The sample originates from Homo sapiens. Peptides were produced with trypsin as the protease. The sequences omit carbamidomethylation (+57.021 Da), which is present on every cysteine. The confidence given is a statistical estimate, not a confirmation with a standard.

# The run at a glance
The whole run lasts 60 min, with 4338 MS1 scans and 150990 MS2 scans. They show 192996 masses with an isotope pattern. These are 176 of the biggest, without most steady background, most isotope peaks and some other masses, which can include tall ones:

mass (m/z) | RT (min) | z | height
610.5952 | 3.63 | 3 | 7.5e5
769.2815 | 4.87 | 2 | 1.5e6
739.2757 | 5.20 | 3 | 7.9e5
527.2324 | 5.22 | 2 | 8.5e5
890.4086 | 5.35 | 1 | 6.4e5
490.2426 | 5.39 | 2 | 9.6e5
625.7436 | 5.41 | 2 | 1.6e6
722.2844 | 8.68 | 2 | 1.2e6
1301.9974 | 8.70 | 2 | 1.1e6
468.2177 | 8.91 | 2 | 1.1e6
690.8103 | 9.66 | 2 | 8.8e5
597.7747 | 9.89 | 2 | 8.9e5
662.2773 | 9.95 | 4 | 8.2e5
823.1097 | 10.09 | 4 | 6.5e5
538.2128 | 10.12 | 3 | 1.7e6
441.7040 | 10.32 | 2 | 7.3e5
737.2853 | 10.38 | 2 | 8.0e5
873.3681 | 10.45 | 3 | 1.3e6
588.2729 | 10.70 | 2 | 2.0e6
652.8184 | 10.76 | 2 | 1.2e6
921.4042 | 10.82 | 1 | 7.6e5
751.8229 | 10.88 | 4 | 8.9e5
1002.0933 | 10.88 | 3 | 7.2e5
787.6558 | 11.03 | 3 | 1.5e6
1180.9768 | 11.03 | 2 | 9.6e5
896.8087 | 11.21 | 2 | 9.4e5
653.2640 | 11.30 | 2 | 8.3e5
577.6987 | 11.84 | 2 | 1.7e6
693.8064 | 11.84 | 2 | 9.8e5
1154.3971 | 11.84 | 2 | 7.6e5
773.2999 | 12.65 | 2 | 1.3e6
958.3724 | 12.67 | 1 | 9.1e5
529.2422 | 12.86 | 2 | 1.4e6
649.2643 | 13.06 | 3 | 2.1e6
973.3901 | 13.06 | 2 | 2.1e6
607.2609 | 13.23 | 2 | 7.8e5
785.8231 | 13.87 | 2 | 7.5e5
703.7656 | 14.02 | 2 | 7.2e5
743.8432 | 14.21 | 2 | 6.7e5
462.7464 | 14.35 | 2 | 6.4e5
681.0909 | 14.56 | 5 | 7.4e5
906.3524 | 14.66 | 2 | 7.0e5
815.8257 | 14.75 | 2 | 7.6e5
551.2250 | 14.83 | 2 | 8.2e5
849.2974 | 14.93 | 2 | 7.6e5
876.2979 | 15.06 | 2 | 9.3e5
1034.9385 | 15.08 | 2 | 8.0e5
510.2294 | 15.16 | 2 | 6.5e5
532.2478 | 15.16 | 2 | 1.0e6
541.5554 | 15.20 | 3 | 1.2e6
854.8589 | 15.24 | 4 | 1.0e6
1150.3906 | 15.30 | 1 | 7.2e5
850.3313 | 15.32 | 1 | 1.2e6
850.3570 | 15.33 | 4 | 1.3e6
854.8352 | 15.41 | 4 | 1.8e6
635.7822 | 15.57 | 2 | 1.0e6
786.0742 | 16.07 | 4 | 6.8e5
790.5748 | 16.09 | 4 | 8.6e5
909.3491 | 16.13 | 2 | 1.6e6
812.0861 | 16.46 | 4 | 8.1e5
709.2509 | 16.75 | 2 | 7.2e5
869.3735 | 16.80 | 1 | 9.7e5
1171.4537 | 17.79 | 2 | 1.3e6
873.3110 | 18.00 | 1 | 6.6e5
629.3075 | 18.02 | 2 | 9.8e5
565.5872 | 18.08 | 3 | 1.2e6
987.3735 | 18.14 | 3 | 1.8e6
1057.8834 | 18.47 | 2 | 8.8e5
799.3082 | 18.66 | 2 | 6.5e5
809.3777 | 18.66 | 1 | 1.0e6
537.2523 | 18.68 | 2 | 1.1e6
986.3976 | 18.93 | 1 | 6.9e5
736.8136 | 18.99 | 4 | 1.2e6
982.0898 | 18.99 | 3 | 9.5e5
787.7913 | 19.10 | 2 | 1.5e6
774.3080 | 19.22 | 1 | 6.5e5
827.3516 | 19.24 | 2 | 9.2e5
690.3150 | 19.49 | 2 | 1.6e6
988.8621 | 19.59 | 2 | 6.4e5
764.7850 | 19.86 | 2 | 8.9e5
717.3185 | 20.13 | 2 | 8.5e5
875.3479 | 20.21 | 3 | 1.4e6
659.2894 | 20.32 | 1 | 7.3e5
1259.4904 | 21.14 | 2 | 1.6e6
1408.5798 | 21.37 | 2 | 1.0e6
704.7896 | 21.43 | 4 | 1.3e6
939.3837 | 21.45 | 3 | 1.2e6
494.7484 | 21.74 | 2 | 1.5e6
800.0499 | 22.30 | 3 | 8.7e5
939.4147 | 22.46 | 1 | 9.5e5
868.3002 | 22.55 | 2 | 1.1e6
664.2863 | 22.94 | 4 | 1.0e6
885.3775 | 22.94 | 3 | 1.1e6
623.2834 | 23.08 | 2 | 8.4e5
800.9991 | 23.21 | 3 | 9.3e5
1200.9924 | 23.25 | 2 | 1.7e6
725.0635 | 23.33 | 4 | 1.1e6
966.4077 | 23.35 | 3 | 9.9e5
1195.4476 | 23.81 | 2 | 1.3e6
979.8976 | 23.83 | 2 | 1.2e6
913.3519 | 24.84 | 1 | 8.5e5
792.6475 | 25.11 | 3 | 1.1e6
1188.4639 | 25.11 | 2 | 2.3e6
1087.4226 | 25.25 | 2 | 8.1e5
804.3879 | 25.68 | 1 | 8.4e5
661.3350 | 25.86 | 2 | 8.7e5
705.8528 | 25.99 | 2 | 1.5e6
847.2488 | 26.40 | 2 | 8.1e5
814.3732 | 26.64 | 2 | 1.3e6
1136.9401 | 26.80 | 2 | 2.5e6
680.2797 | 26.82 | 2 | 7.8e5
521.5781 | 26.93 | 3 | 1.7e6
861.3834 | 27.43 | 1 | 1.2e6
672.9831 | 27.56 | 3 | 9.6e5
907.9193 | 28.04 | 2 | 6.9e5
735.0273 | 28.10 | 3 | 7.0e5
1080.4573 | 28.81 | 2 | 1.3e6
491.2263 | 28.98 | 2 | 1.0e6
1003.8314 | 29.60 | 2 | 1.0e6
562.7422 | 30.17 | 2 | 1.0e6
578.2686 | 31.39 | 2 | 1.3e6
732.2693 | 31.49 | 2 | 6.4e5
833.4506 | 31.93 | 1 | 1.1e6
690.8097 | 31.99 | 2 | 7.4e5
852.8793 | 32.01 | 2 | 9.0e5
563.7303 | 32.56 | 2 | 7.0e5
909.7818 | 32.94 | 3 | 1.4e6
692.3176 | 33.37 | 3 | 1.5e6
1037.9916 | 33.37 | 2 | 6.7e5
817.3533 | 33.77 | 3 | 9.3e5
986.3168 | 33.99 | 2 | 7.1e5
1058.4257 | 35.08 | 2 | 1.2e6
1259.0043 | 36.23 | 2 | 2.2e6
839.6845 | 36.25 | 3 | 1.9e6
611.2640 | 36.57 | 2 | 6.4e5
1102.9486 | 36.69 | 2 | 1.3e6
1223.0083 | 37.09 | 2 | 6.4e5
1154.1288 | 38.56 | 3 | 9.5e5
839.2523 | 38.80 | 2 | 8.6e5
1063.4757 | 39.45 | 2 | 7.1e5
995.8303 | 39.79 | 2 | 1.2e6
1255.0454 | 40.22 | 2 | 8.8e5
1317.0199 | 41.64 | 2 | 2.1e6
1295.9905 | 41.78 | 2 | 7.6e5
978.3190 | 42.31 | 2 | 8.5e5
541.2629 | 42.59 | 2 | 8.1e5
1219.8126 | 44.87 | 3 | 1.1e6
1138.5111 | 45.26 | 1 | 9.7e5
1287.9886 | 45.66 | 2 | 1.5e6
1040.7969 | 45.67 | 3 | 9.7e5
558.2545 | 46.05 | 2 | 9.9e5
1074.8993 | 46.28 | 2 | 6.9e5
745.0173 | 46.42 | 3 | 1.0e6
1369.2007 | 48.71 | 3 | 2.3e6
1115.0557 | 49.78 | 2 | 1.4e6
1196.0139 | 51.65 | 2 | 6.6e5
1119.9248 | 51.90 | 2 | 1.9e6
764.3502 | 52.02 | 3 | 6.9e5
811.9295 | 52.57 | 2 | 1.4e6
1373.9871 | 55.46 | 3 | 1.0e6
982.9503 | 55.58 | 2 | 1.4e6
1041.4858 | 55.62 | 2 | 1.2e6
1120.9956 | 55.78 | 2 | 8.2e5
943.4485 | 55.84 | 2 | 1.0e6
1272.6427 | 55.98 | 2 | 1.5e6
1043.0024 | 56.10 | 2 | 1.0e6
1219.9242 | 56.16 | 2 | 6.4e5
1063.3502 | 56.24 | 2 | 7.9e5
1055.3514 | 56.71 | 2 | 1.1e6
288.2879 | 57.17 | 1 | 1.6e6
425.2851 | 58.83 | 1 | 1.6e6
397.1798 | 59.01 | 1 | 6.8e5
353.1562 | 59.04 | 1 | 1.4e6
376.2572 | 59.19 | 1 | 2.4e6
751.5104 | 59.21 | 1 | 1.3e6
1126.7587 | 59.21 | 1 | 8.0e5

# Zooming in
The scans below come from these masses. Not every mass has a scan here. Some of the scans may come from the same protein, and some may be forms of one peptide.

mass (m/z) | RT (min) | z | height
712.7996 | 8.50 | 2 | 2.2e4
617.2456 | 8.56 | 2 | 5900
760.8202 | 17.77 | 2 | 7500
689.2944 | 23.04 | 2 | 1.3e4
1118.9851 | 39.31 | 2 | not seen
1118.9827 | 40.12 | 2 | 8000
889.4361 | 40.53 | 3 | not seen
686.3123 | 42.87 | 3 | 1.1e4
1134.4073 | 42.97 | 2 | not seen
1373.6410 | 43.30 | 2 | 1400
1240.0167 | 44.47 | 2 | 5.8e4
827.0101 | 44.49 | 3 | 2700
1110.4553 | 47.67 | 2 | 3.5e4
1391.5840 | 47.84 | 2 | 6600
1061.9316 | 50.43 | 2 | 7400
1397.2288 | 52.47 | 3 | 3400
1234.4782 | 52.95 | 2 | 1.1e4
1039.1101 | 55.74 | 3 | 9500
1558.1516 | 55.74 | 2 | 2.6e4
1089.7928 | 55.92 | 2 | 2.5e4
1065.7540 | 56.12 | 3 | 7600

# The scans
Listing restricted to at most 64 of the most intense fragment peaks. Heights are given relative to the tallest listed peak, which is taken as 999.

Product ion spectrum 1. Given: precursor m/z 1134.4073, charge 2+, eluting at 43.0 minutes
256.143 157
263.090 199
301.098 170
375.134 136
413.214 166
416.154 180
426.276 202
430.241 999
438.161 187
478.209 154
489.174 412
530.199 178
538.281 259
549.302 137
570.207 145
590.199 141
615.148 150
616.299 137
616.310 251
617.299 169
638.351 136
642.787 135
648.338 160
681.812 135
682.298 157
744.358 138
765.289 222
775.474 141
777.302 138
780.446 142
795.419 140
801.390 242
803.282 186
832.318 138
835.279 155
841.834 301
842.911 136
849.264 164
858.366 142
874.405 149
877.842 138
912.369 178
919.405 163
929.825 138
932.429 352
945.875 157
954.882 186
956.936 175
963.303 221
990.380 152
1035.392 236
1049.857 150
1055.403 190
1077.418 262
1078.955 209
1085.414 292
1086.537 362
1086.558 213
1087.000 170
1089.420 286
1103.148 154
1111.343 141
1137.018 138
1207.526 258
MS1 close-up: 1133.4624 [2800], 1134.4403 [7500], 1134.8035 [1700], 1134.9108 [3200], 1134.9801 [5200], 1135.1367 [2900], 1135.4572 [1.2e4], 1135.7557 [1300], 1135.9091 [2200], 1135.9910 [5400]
Potential peptides: {"TCSAS[+79.9663]PGCCGSMMGQDAPWK": "75%", "T[+79.9663]CSASPGCCGSMMGQDAPWK": "10%"}
Identified fragments for the first candidate: 413.214 y3-17, 430.241 y3, 489.174 b5-98, 616.310 y5, 744.358 y6, 801.390 y7, 803.282 b8-98, 832.318 y15-18(2+), 932.429 y8, 954.882 y18-98(2+), 963.303 b9-98, 1085.414 prec-98(2+), 1207.526 y11

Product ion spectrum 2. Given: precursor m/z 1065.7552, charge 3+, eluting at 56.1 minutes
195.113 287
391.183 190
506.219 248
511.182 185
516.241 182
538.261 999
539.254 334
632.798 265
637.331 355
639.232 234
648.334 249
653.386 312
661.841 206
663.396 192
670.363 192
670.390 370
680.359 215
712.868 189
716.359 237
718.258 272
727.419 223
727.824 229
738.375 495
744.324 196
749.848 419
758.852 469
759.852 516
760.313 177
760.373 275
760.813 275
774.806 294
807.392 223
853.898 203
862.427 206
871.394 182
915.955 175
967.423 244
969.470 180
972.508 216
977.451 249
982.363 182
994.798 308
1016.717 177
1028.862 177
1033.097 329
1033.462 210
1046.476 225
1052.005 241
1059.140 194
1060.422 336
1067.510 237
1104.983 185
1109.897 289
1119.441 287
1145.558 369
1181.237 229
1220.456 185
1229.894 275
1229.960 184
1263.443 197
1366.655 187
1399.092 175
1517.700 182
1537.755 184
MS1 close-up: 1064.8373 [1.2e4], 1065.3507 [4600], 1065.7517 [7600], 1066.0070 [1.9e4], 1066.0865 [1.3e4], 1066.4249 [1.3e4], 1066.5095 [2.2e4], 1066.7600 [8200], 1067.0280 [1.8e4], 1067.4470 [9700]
Potential peptides: {"YGLLANTEDPTEM[+15.9949]AS[+79.9663]LDS[+79.9663]DEETVFESR": "55%"}
Identified fragments: 538.261 y4, 637.331 y5, 716.359 b7-17, 738.375 y6, 862.427 b8, 977.451 b9, 1033.097 prec-98(3+), 1109.897 y18(2+)

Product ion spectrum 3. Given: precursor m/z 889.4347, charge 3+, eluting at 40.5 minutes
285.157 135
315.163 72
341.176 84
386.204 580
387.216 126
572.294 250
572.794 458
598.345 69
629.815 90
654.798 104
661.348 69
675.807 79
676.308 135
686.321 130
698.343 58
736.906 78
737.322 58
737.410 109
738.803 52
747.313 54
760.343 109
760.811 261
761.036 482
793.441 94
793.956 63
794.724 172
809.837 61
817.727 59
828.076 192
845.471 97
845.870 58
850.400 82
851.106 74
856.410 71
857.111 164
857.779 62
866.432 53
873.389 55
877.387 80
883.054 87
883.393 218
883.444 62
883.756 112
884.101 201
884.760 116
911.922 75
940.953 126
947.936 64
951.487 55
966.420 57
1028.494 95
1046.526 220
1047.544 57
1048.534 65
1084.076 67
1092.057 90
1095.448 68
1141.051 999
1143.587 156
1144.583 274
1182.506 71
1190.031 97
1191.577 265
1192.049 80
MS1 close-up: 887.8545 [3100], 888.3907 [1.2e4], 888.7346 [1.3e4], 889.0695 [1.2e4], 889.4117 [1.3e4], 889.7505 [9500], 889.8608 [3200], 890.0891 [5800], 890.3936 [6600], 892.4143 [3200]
Potential peptides: {"ANVTPQSS[+79.9663]SELRPTTTAALASGVEAK": "35%", "ANVTPQSSS[+79.9663]ELRPTTTAALASGVEAK": "30%", "ANVTPQS[+79.9663]SSELRPTTTAALASGVEAK": "10%", "ANVTPQSSSELRPTTT[+79.9663]AALASGVEAK": "5%"}
Identified fragments for the first candidate: 285.157 b3, 315.163 internal-NVT, 386.204 b4, 572.294 y6-18, 661.348 y7, 675.807 b12(2+), 698.343 b7, 736.906 y15(2+), 737.410 y15(2+) iso1, 793.441 y16(2+), 794.724 y23(3+), 845.471 y9, 883.444 prec-18(3+), 883.756 prec-17(3+), 1028.494 y20(2+), 1092.057 y22-98(2+), 1141.051 y22(2+), 1191.577 y23(2+)

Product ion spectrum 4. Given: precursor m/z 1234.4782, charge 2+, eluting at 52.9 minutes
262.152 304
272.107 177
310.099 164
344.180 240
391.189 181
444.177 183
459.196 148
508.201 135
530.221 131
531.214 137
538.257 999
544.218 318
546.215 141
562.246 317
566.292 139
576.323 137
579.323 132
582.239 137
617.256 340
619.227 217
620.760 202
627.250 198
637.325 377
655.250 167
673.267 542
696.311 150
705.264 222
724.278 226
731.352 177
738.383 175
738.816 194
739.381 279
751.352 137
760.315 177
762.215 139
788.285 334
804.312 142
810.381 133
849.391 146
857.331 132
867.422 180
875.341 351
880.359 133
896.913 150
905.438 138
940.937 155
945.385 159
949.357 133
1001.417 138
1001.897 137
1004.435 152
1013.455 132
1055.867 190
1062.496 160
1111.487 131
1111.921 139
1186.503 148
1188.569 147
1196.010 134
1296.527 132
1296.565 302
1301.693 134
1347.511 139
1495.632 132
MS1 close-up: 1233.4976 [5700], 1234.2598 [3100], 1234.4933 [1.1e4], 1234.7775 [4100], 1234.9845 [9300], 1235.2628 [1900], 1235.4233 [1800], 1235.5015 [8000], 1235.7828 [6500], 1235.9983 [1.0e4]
Potential peptides: {"TEDPTEMASLDS[+79.9663]DEETVFESR": "75%", "TEDPTEMAS[+79.9663]LDSDEETVFESR": "25%"}
Identified fragments for the first candidate: 262.152 y2, 391.189 y3, 538.257 y4, 544.218 b5, 617.256 internal-PTEMAS, 637.325 y5, 655.250 b6-18, 673.267 b6, 738.383 y6, 804.312 b7, 857.331 b8-18, 867.422 y7, 875.341 b8, 1111.487 y9, 1495.632 y13-98

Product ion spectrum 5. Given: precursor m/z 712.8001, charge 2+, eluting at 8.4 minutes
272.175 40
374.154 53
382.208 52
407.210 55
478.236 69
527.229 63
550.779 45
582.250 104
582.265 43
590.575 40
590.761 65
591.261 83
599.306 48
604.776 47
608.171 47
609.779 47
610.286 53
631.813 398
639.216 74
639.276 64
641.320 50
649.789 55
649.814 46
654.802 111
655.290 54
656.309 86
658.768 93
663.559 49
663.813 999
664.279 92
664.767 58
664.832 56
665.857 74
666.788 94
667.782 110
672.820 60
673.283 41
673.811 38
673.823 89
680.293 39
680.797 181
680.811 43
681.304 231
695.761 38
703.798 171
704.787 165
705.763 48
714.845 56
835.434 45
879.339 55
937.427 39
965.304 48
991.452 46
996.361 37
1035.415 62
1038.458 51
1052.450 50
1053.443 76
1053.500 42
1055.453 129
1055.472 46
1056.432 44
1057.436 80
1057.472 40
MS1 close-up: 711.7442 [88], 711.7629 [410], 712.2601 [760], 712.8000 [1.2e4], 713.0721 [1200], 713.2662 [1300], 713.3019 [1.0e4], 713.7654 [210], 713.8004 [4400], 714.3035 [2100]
Potential peptides: {"M[+15.9949]PQPSSGRES[+79.9663]PR": "80%", "M[+15.9949]PQPSS[+79.9663]GRESPR": "5%"}
Identified fragments for the first candidate: 272.175 y2, 582.250 y10-17(2+), 590.761 y10(2+), 591.261 y10(2+) iso1, 639.276 y11(2+), 663.813 prec-98(2+), 703.798 prec-18(2+), 1035.415 y9-17, 1052.450 y9, 1055.453 b10-98

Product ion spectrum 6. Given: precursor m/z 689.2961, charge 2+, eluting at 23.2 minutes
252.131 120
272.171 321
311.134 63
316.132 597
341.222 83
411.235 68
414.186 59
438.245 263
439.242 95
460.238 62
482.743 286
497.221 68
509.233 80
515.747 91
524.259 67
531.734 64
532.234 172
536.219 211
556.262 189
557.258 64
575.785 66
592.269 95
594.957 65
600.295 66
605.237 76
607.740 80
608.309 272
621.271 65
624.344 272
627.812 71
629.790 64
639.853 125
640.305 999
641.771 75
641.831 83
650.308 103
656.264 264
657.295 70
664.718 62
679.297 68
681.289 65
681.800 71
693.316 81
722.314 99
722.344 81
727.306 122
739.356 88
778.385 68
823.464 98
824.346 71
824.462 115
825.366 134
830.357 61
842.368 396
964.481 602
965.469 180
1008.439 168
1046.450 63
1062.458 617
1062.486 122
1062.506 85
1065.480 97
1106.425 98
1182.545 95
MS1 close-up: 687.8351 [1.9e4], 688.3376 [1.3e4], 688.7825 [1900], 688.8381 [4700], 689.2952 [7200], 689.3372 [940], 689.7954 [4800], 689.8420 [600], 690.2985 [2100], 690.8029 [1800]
Potential peptides: {"PAM[+15.9949]PQDSVPS[+79.9663]PR": "99%"}
Identified fragments: 252.131 b3-64, 272.171 y2, 316.132 b3, 438.245 y4-98, 482.743 y9-98(2+), 531.734 y9(2+), 536.219 y4, 556.262 y10-98(2+), 592.269 b6-64, 624.344 y6-98, 640.305 prec-98(2+), 656.264 b6, 657.295 prec-64(2+), 679.297 b7-64, 722.314 y6, 824.346 b8-18, 842.368 b8, 964.481 y9-98, 1008.439 b10-98, 1062.458 y9, 1106.425 b10, 1182.545 y11-98

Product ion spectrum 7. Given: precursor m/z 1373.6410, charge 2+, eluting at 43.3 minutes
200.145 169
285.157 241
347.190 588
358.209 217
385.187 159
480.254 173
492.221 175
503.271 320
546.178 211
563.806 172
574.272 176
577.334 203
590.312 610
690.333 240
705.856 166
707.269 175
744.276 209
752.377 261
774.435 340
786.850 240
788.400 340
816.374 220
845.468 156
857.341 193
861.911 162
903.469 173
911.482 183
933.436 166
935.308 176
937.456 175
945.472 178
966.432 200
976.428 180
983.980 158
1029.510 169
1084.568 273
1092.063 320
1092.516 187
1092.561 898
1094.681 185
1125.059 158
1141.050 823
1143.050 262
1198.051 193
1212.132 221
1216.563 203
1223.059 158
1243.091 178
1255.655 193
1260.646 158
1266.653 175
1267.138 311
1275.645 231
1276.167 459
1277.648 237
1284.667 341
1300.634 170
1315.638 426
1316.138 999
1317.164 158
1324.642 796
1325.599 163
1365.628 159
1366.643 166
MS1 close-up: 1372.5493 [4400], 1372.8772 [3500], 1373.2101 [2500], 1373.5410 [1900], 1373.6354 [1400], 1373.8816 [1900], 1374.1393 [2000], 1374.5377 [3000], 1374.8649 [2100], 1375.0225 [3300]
Potential peptides: {"ANVT[+79.9663]PQSSSELRPTT[+79.9663]TAALASGVEAK": "25%", "ANVT[+79.9663]PQSSS[+79.9663]ELRPTTTAALASGVEAK": "20%", "ANVT[+79.9663]PQSS[+79.9663]SELRPTTTAALASGVEAK": "15%", "ANVT[+79.9663]PQSSSELRPTTT[+79.9663]AALASGVEAK": "10%"}
Identified fragments for the first candidate: 285.157 b3, 347.190 y3, 503.271 y5, 590.312 y6, 690.333 y14-17(2+), 774.435 y8, 816.374 b15-98(2+), 845.468 y9, 1092.063 y22-98(2+), 1092.516 y21(2+), 1141.050 y22(2+), 1223.059 y23-17(2+), 1324.642 prec-98(2+)

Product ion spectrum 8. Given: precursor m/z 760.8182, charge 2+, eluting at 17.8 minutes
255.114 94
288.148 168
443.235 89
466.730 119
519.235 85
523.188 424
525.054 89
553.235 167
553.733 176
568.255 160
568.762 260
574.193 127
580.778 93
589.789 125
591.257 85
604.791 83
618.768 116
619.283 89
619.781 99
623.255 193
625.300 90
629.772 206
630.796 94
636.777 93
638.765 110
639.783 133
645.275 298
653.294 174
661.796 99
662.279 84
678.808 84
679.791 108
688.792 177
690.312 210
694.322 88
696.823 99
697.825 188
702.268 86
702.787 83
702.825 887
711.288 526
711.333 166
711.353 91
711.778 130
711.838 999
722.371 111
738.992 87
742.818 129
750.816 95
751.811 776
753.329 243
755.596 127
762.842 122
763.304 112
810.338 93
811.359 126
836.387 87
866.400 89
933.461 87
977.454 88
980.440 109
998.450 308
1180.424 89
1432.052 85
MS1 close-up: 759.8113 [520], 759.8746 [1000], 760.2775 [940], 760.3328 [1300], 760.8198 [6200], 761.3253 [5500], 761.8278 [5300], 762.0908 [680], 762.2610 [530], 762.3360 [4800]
Potential peptides: {"GSSPSHSATSVHTS[+79.9663]V": "65%", "GSSPSHSATSVHT[+79.9663]SV": "30%"}
Identified fragments for the first candidate: 523.188 y4, 553.235 b6, 568.255 b12(2+), 645.275 y12(2+), 653.294 b14-98(2+), 679.791 y13-18(2+), 688.792 y13(2+), 702.268 b14(2+), 711.838 prec-98(2+), 751.811 prec-18(2+), 810.338 y7, 980.440 b11-18, 998.450 b11

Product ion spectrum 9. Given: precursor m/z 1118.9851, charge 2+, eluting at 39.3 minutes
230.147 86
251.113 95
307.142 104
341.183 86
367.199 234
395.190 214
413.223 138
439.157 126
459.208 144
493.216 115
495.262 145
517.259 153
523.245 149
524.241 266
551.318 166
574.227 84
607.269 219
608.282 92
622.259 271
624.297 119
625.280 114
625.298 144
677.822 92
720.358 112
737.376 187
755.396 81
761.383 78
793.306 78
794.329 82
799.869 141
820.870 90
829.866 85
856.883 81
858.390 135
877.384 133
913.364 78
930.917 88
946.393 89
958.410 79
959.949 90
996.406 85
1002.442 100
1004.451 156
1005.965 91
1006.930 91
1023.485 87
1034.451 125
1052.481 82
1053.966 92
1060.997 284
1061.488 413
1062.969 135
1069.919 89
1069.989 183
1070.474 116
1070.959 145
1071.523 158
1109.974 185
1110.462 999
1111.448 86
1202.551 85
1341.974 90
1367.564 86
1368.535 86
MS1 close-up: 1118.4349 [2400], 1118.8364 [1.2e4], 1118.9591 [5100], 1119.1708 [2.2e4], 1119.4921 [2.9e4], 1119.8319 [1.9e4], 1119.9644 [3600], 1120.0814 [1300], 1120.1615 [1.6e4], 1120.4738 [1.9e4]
Potential peptides: {"QPSVETLDS[+79.9663]PTGSHVEWCK": "80%", "QPSVETLDSPT[+79.9663]GSHVEWCK": "15%"}
Identified fragments for the first candidate: 307.142 y2, 395.190 b4-17, 459.208 internal-ETLD, 493.216 y3, 523.245 b5-18, 524.241 b5-17, 622.259 y4, 624.297 b6-18, 625.280 b6-17, 737.376 b7-18, 755.396 b7, 799.869 y14-98(2+), 858.390 y6, 913.364 y15(2+), 1002.442 y8, 1005.965 y18-98(2+), 1069.989 prec-98(2+), 1109.974 prec-18(2+), 1110.462 prec-17(2+), 1367.564 y11

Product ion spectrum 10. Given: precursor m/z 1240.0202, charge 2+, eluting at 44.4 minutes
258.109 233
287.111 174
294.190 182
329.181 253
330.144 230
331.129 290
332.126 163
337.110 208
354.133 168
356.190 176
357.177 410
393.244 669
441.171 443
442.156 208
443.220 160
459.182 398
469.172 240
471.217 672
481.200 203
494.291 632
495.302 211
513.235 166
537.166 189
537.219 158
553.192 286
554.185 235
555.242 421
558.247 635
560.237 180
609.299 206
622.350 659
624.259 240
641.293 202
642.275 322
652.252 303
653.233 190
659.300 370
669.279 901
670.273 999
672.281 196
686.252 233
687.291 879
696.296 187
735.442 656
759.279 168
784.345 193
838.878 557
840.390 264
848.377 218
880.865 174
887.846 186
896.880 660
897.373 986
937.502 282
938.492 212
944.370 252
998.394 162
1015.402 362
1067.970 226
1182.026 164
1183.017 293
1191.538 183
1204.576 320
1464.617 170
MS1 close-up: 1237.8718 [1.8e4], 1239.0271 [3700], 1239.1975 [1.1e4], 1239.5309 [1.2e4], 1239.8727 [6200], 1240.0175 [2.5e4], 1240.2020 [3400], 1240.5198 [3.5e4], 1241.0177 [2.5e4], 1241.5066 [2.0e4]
Potential peptides: {"VEQNSEPCAGSSS[+79.9663]ESDLQTVFK": "40%", "VEQNSEPCAGSS[+79.9663]SESDLQTVFK": "30%", "VEQNSEPCAGS[+79.9663]SSESDLQTVFK": "20%", "VEQNSEPCAGSSSES[+79.9663]DLQTVFK": "5%"}
Identified fragments for the first candidate: 258.109 internal-EQ, 329.181 a3, 357.177 b3, 393.244 y3, 443.220 a4, 459.182 internal-EQNS, 471.217 b4, 494.291 y4, 558.247 b5, 622.350 y5, 659.300 a6, 669.279 b6-18, 670.273 b6-17, 687.291 b6, 735.442 y6, 784.345 b7, 896.880 y16(2+), 937.502 y8, 944.370 b8, 998.394 b9-17, 1015.402 b9, 1464.617 y13

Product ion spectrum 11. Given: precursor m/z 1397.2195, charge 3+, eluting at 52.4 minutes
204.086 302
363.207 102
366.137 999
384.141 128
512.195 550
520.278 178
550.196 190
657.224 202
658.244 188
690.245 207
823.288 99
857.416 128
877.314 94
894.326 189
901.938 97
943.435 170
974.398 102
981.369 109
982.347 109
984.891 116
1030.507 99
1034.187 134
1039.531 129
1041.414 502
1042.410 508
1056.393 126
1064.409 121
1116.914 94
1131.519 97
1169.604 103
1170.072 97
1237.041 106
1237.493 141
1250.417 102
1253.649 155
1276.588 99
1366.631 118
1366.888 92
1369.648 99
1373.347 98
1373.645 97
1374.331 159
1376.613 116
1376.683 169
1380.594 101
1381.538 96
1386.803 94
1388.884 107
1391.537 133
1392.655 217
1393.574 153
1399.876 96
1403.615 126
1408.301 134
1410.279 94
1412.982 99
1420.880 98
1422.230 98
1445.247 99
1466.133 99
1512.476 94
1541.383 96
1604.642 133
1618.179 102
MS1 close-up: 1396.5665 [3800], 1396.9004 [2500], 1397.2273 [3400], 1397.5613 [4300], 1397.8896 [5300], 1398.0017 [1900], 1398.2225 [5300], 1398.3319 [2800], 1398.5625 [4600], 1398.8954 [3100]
Potential peptides: {"SMMEAGESASPAN[+0.9840]ILEDDNEEEIES[+79.9663]ADQEEEAHPEFK selected as M+1": "20%", "SMMEAGESASPANILEDDN[+0.9840]EEEIES[+79.9663]ADQEEEAHPEFK selected as M+1": "20%", "SMMEAGESASPANILEDDNEEEIES[+79.9663]ADQ[+0.9840]EEEAHPEFK selected as M+1": "15%", "SMMEAGESASPANILEDDNEEEIES[+79.9663]ADQEEEAHPEFK selected as M+2": "5%"}
Identified fragments for the first candidate: 520.278 y4, 550.196 b5, 823.288 b8, 857.416 y7, 894.326 b9, 981.369 b10, 1604.642 y27(2+)

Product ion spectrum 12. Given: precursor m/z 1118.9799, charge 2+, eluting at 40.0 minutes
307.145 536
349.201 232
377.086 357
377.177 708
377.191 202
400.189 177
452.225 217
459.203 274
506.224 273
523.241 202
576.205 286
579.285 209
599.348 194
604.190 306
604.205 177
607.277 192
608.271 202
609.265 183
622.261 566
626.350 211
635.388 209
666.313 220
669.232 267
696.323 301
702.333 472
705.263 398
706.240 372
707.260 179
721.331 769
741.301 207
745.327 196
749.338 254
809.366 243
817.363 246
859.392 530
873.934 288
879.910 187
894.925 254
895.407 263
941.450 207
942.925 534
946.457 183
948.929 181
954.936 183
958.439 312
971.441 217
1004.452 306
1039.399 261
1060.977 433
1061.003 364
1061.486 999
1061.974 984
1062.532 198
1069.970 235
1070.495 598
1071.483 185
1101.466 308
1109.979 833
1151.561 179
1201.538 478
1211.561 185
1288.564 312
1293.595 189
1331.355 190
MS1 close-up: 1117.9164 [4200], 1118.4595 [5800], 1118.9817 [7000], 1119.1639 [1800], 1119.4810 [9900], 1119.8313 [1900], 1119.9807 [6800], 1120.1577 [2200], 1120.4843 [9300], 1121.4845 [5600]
Potential peptides: {"QPSVETLDS[+79.9663]PTGSHVEWCK": "30%", "QPS[+79.9663]VETLDSPTGSHVEWCK": "15%", "QPSVETLDSPTGS[+79.9663]HVEWCK": "10%", "CLINSGNGSTYEEET[+79.9663]NKIK": "10%"}
Identified fragments for the first candidate: 307.145 y2, 622.261 y4, 721.331 y5, 749.338 y13-98(2+), 1109.979 prec-18(2+)

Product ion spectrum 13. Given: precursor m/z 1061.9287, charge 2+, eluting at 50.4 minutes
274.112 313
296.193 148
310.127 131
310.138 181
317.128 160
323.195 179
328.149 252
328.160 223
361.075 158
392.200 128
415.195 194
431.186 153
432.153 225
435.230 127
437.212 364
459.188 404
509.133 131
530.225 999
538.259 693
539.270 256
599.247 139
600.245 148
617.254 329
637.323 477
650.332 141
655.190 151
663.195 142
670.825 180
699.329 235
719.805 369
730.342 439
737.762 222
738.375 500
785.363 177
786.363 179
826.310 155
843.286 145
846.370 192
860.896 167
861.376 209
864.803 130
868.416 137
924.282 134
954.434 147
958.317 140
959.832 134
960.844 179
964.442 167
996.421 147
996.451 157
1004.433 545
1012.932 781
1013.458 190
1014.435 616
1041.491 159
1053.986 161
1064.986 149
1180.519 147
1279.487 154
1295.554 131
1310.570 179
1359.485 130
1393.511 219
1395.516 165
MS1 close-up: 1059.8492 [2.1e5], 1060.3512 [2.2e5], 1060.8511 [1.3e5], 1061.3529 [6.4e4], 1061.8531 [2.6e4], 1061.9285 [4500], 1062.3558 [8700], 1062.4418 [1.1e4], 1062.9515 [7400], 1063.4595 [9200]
Potential peptides: {"PTEMASLDS[+79.9663]DEETVFESR": "99%"}
Identified fragments: 310.138 b3-18, 328.149 b3, 459.188 b4, 530.225 b5, 538.259 y4, 599.247 b6-18, 617.254 b6, 637.323 y5, 730.342 b7, 738.375 y6, 996.451 y8, 1012.932 prec-98(2+), 1180.519 y10-98, 1393.511 y11

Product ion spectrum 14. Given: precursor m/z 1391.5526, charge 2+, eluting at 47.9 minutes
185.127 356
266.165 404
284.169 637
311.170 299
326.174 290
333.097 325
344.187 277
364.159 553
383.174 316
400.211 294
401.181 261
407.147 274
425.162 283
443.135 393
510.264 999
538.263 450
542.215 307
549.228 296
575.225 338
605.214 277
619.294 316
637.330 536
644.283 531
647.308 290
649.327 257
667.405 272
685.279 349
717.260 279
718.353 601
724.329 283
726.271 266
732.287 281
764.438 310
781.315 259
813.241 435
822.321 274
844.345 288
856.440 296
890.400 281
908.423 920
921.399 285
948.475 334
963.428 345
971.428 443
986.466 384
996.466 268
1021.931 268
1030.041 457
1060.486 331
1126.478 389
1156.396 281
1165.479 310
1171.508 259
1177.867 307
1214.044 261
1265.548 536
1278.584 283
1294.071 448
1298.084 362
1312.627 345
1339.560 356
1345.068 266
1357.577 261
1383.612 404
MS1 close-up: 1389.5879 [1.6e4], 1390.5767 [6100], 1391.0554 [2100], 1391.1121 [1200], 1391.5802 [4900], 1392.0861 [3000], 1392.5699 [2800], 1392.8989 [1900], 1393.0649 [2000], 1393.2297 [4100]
Against scan 13, the neutral mass is about 659.25 Da heavier. Recurring here: scan 13's y4, y5 and y8.
Potential peptides: {"LANTEDPTEM[+15.9949]ASLDS[+79.9663]DEETVFESR": "70%", "LANTEDPTEM[+15.9949]AS[+79.9663]LDSDEETVFESR": "10%"}
Identified fragments for the first candidate: 185.127 b2, 400.211 b4, 538.263 y4, 637.330 y5, 644.283 b6, 724.329 b7-17, 971.428 b9, 996.466 y8, 1171.508 b11-18

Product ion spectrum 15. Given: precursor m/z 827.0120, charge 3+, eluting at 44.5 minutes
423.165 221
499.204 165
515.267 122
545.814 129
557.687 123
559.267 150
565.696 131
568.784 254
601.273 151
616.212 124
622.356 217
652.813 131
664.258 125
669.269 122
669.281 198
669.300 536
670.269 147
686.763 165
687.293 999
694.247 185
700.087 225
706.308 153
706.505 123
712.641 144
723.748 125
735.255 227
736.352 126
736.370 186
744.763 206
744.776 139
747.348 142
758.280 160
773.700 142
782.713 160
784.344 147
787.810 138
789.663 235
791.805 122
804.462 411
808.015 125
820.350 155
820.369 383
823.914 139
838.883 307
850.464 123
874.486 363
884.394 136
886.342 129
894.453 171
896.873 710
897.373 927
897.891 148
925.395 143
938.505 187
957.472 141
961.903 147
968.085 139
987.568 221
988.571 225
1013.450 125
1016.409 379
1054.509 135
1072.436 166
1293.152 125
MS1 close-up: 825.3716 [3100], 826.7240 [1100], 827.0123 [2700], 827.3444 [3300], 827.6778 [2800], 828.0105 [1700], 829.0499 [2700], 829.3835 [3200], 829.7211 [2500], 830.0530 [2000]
Potential peptides: {"VEQNSEPCAGSSSES[+79.9663]DLQTVFK": "30%", "VEQNSEPCAGSSS[+79.9663]ESDLQTVFK": "20%", "VEQNSEPCAGSS[+79.9663]SESDLQTVFK": "5%"}
Identified fragments for the first candidate: 622.356 y5, 669.281 b6-18, 670.269 b6-17, 687.293 b6, 784.344 b7, 850.464 y7, 896.873 y16(2+), 897.373 y16(2+) iso1, 1072.436 b10

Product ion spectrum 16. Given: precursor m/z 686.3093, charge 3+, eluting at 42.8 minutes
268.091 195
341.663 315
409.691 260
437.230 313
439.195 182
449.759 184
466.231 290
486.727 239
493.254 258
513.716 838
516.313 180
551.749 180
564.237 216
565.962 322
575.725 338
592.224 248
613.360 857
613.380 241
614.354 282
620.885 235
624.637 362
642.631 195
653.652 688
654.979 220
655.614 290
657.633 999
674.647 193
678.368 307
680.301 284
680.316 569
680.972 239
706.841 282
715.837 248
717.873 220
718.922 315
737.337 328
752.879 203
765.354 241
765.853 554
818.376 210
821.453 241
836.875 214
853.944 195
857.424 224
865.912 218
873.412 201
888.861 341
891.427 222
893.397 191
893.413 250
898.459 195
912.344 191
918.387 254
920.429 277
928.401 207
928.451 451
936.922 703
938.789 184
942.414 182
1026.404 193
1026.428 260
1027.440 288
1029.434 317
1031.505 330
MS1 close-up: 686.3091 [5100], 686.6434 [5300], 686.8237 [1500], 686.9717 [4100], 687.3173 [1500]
Potential peptides: unassigned

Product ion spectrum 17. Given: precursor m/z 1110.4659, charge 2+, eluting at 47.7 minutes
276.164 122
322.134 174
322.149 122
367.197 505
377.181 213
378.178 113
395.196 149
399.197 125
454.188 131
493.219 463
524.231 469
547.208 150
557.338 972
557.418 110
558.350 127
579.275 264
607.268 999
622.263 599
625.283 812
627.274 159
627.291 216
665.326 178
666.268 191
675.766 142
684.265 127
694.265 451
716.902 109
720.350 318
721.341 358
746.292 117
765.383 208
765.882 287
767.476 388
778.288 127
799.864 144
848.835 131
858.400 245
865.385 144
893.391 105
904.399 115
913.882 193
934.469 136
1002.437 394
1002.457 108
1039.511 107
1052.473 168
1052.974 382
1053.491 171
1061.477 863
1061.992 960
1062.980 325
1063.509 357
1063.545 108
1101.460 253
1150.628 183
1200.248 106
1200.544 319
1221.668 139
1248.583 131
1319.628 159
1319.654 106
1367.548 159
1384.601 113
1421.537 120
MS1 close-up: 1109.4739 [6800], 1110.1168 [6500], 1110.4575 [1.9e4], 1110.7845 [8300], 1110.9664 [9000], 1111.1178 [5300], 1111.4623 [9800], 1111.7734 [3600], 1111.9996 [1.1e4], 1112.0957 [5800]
Potential peptides: {"[-17.0265]-QPSVETLDS[+79.9663]PTGSHVEWCK": "98%"}
Identified fragments: 367.197 a4, 377.181 b4-18, 395.196 b4, 493.219 y3, 524.231 b5, 607.268 b6-18, 622.263 y4, 625.283 b6, 675.766 y11-17(2+), 684.265 y11(2+), 720.350 b7-18, 721.341 y5, 799.864 y14-98(2+), 858.400 y6, 1002.437 y8, 1061.477 prec-98(2+), 1101.460 prec-18(2+), 1200.544 y10, 1367.548 y11, 1384.601 y12-98

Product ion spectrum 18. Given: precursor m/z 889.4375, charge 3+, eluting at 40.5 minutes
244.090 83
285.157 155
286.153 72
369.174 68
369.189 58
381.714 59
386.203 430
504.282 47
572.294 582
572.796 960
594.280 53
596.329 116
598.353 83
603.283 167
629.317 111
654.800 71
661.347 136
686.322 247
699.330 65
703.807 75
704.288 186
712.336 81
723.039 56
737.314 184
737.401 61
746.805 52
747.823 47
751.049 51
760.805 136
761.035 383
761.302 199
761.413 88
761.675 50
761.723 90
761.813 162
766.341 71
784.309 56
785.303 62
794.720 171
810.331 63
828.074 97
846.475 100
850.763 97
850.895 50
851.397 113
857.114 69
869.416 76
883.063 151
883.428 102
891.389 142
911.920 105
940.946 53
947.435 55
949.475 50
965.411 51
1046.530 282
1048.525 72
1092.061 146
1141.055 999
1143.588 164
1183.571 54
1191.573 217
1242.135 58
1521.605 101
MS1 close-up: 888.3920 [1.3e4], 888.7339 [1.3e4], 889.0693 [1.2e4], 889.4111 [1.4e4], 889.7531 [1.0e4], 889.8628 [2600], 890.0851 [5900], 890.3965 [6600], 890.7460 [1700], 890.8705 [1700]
Potential peptides: {"ANVTPQSSSELRPTTT[+79.9663]AALASGVEAK": "25%", "ANVTPQSSSELRPTT[+79.9663]TAALASGVEAK": "10%", "ANVTPQS[+79.9663]SSELRPTTTAALASGVEAK": "5%", "ANVTPQSSSELRPT[+79.9663]TTAALASGVEAK": "5%"}
Identified fragments for the first candidate: 285.157 b3, 369.174 b4-17, 386.203 b4, 572.294 y6-18, 594.280 b6-17, 661.347 y7, 794.720 y23(3+), 883.428 prec-18(3+), 1092.061 y22-98(2+), 1141.055 y22(2+), 1191.573 y23(2+)

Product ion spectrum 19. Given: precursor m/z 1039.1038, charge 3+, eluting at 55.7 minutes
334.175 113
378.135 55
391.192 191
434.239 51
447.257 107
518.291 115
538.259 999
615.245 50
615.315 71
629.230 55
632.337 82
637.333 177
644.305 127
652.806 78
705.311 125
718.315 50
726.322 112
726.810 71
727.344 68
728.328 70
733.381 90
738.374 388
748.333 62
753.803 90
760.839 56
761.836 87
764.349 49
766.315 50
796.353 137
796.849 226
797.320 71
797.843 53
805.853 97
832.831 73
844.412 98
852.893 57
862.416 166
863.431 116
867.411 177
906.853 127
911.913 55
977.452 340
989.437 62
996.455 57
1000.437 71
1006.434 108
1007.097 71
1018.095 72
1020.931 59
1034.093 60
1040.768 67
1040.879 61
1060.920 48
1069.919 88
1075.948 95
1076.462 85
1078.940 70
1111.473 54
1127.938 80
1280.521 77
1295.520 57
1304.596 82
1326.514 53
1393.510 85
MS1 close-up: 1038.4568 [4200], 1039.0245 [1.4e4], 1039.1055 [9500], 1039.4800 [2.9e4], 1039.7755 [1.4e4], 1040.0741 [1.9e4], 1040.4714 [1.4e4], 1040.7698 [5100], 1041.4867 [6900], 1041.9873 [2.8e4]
Relative to scan 13, the neutral mass is about 992.45 Da heavier. The peaks in common include scan 13's y4, y5, y6, y8 and y11.
Potential peptides: {"YGLLANTEDPTEM[+15.9949]ASLDS[+79.9663]DEETVFESR": "95%"}
Identified fragments: 334.175 b3, 391.192 y3, 447.257 b4, 518.291 b5, 538.259 y4, 615.315 b6-17, 632.337 b6, 637.333 y5, 733.381 b7, 738.374 y6, 748.333 y13-98(2+), 753.803 y12(2+), 797.320 y13(2+), 832.831 y14(2+), 844.412 b8-18, 862.416 b8, 867.411 y7, 977.452 b9, 996.455 y8, 1006.434 prec-98(3+), 1020.931 y18-98(2+), 1060.920 y18-18(2+), 1069.919 y18(2+), 1111.473 y9, 1295.520 y11-98, 1304.596 b12, 1326.514 y23-17(2+), 1393.510 y11

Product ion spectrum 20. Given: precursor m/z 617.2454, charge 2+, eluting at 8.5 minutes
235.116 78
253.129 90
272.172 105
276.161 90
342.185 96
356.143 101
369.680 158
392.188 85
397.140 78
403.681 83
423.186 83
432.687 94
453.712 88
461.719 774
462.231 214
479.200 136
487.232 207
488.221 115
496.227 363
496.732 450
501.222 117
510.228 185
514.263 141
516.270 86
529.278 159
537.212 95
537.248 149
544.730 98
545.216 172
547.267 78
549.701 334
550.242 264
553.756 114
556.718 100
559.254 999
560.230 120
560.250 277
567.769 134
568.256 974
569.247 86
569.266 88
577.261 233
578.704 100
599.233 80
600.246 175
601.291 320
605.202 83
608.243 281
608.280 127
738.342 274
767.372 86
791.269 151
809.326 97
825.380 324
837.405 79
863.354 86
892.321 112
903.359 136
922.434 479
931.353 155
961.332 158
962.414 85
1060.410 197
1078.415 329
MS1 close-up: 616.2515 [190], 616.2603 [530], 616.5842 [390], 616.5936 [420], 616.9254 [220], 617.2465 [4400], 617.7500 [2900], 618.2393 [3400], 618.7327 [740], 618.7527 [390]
Potential peptides: {"GSS[+79.9663]PSHSATSVH": "98%"}
Identified fragments: 369.680 y7(2+), 461.719 y9(2+), 496.227 y10-98(2+), 496.732 y10-98(2+) iso1, 514.263 y5, 545.216 y10(2+), 568.256 prec-98(2+), 601.291 y6, 608.243 prec-18(2+), 738.342 y7, 791.269 b8, 825.380 y8, 892.321 b9, 922.434 y9, 961.332 b10-18, 1060.410 b11-18, 1078.415 b11

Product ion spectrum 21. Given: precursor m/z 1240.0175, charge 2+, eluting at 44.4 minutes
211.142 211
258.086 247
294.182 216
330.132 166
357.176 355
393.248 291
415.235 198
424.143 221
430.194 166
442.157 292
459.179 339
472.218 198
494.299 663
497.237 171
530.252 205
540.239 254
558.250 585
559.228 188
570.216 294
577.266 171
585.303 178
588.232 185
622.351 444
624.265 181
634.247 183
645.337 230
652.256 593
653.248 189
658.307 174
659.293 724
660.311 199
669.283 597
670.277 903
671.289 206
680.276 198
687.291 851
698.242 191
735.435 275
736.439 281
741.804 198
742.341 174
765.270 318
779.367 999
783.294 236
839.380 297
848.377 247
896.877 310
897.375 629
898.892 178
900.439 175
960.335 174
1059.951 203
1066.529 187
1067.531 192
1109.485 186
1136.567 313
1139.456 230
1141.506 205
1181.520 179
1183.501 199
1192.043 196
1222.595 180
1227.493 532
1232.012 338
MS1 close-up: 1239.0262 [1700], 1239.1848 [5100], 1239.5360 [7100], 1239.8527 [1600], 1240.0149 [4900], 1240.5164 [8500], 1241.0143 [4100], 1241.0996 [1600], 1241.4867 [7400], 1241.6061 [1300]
Potential peptides: {"VEQNSEPCAGSSS[+79.9663]ESDLQTVFK": "40%", "VEQNSEPCAGSSSES[+79.9663]DLQTVFK": "30%", "VEQNSEPCAGSS[+79.9663]SESDLQTVFK": "20%", "VEQNSEPCAGS[+79.9663]SSESDLQTVFK": "10%"}
Identified fragments for the first candidate: 294.182 y2, 357.176 b3, 393.248 y3, 459.179 internal-EQNS, 494.299 y4, 530.252 a5, 540.239 b5-18, 558.250 b5, 622.351 y5, 659.293 a6, 669.283 b6-18, 670.277 b6-17, 687.291 b6, 735.435 y6, 896.877 y16(2+), 897.375 y16(2+) iso1, 1066.529 y9, 1067.531 y9 iso1, 1141.506 y21-98(2+), 1222.595 y11-98

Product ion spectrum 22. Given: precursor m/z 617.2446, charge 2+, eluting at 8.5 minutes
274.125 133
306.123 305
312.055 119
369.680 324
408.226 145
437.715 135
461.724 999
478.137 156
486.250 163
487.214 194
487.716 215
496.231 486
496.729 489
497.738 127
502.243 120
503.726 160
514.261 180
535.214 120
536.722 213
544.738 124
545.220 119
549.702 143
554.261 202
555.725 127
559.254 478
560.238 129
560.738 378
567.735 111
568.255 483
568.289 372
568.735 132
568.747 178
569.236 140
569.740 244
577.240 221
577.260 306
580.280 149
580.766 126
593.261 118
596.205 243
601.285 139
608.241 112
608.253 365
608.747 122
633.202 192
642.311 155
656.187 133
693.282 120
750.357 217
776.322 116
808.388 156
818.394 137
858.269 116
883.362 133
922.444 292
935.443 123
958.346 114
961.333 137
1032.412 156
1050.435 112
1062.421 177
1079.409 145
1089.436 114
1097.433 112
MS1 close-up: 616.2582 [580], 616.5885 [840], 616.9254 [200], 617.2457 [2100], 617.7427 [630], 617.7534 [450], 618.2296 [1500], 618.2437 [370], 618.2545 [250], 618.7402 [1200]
Same precursor as scan 20 and at about the same time. Shared peaks include scan 20's y5, y7(2+), y9, y9(2+) and y10(2+).
Potential peptides: {"GSS[+79.9663]PSHSATSVH": "99%"}
Identified fragments: 312.055 b3, 369.680 y7(2+), 461.724 y9(2+), 478.137 b5-18, 496.231 y10-98(2+), 496.729 y10-98(2+) iso1, 514.261 y5, 545.220 y10(2+), 568.255 prec-98(2+), 608.241 prec-18(2+), 608.747 prec-18(2+) iso1, 633.202 b6, 922.444 y9, 961.333 b10-18, 1089.436 y10

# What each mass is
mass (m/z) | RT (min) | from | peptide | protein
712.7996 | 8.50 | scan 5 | M[+15.9949]PQPSSGRES[+79.9663]PR (site uncertain) | NDUFV3
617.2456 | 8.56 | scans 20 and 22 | GSS[+79.9663]PSHSATSVH | MTMR1
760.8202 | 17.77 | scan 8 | GSSPSHSATSVHTS[+79.9663]V (site uncertain) | MTMR1
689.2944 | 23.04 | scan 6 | PAM[+15.9949]PQDSVPS[+79.9663]PR | ACLY
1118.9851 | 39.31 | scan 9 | QPSVETLDS[+79.9663]PTGSHVEWCK (site uncertain) | MTMR1
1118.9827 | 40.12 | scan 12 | QPSVETLDS[+79.9663]PTGSHVEWCK (only a guess) | MTMR1, if the peptide is right
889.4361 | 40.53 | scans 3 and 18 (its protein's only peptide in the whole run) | ANVTPQSS[+79.9663]SELRPTTTAALASGVEAK (site uncertain) | PLCB4 (rests on one peptide)
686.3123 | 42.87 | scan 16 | unknown | -
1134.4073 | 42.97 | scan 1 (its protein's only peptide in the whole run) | TCSAS[+79.9663]PGCCGSMMGQDAPWK (site uncertain) | ITPK1 (rests on one peptide)
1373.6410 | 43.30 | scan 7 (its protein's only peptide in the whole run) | ANVT[+79.9663]PQSSSELRPTT[+79.9663]TAALASGVEAK (only a guess) | PLCB4, if the peptide is right (rests on one peptide)
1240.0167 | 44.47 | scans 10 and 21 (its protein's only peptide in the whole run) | VEQNSEPCAGSSS[+79.9663]ESDLQTVFK (site uncertain) | UBR7 (rests on one peptide)
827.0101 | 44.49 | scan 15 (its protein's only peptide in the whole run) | VEQNSEPCAGSSSES[+79.9663]DLQTVFK (only a guess) | UBR7, if the peptide is right (rests on one peptide)
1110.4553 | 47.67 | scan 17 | [-17.0265]-QPSVETLDS[+79.9663]PTGSHVEWCK | MTMR1
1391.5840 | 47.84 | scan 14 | LANTEDPTEM[+15.9949]ASLDS[+79.9663]DEETVFESR (uncertain) | FAM174C, if the peptide is right
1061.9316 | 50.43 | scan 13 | PTEMASLDS[+79.9663]DEETVFESR | FAM174C
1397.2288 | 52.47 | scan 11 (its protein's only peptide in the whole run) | SMMEAGESASPAN[+0.9840]ILEDDNEEEIES[+79.9663]ADQEEEAHPEFK selected as M+1 (only a guess) | PLCB4, if the peptide is right (rests on one peptide)
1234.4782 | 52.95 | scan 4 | TEDPTEMASLDS[+79.9663]DEETVFESR (site uncertain) | FAM174C
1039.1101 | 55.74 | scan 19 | YGLLANTEDPTEM[+15.9949]ASLDS[+79.9663]DEETVFESR | FAM174C
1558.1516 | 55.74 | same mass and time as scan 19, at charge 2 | YGLLANTEDPTEM[+15.9949]ASLDS[+79.9663]DEETVFESR | FAM174C
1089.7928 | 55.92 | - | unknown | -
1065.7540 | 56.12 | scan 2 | YGLLANTEDPTEM[+15.9949]AS[+79.9663]LDS[+79.9663]DEETVFESR (uncertain) | FAM174C, if the peptide is right

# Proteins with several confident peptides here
- Scans 4, 13 and 19: 3 peptides of Protein FAM174C (FAM174C, Q9BVV8). These scans cover residues 103-129 of its 132 residues. Scans 2 and 14 may belong here too.
- Scans 8, 9, 17, 20 and 22: 3 peptides of Phosphatidylinositol-3-phosphate phosphatase MTMR1 (MTMR1, Q13613). These scans cover residues 41-59 and 651-665 of its 665 residues. Scan 12 may belong here too.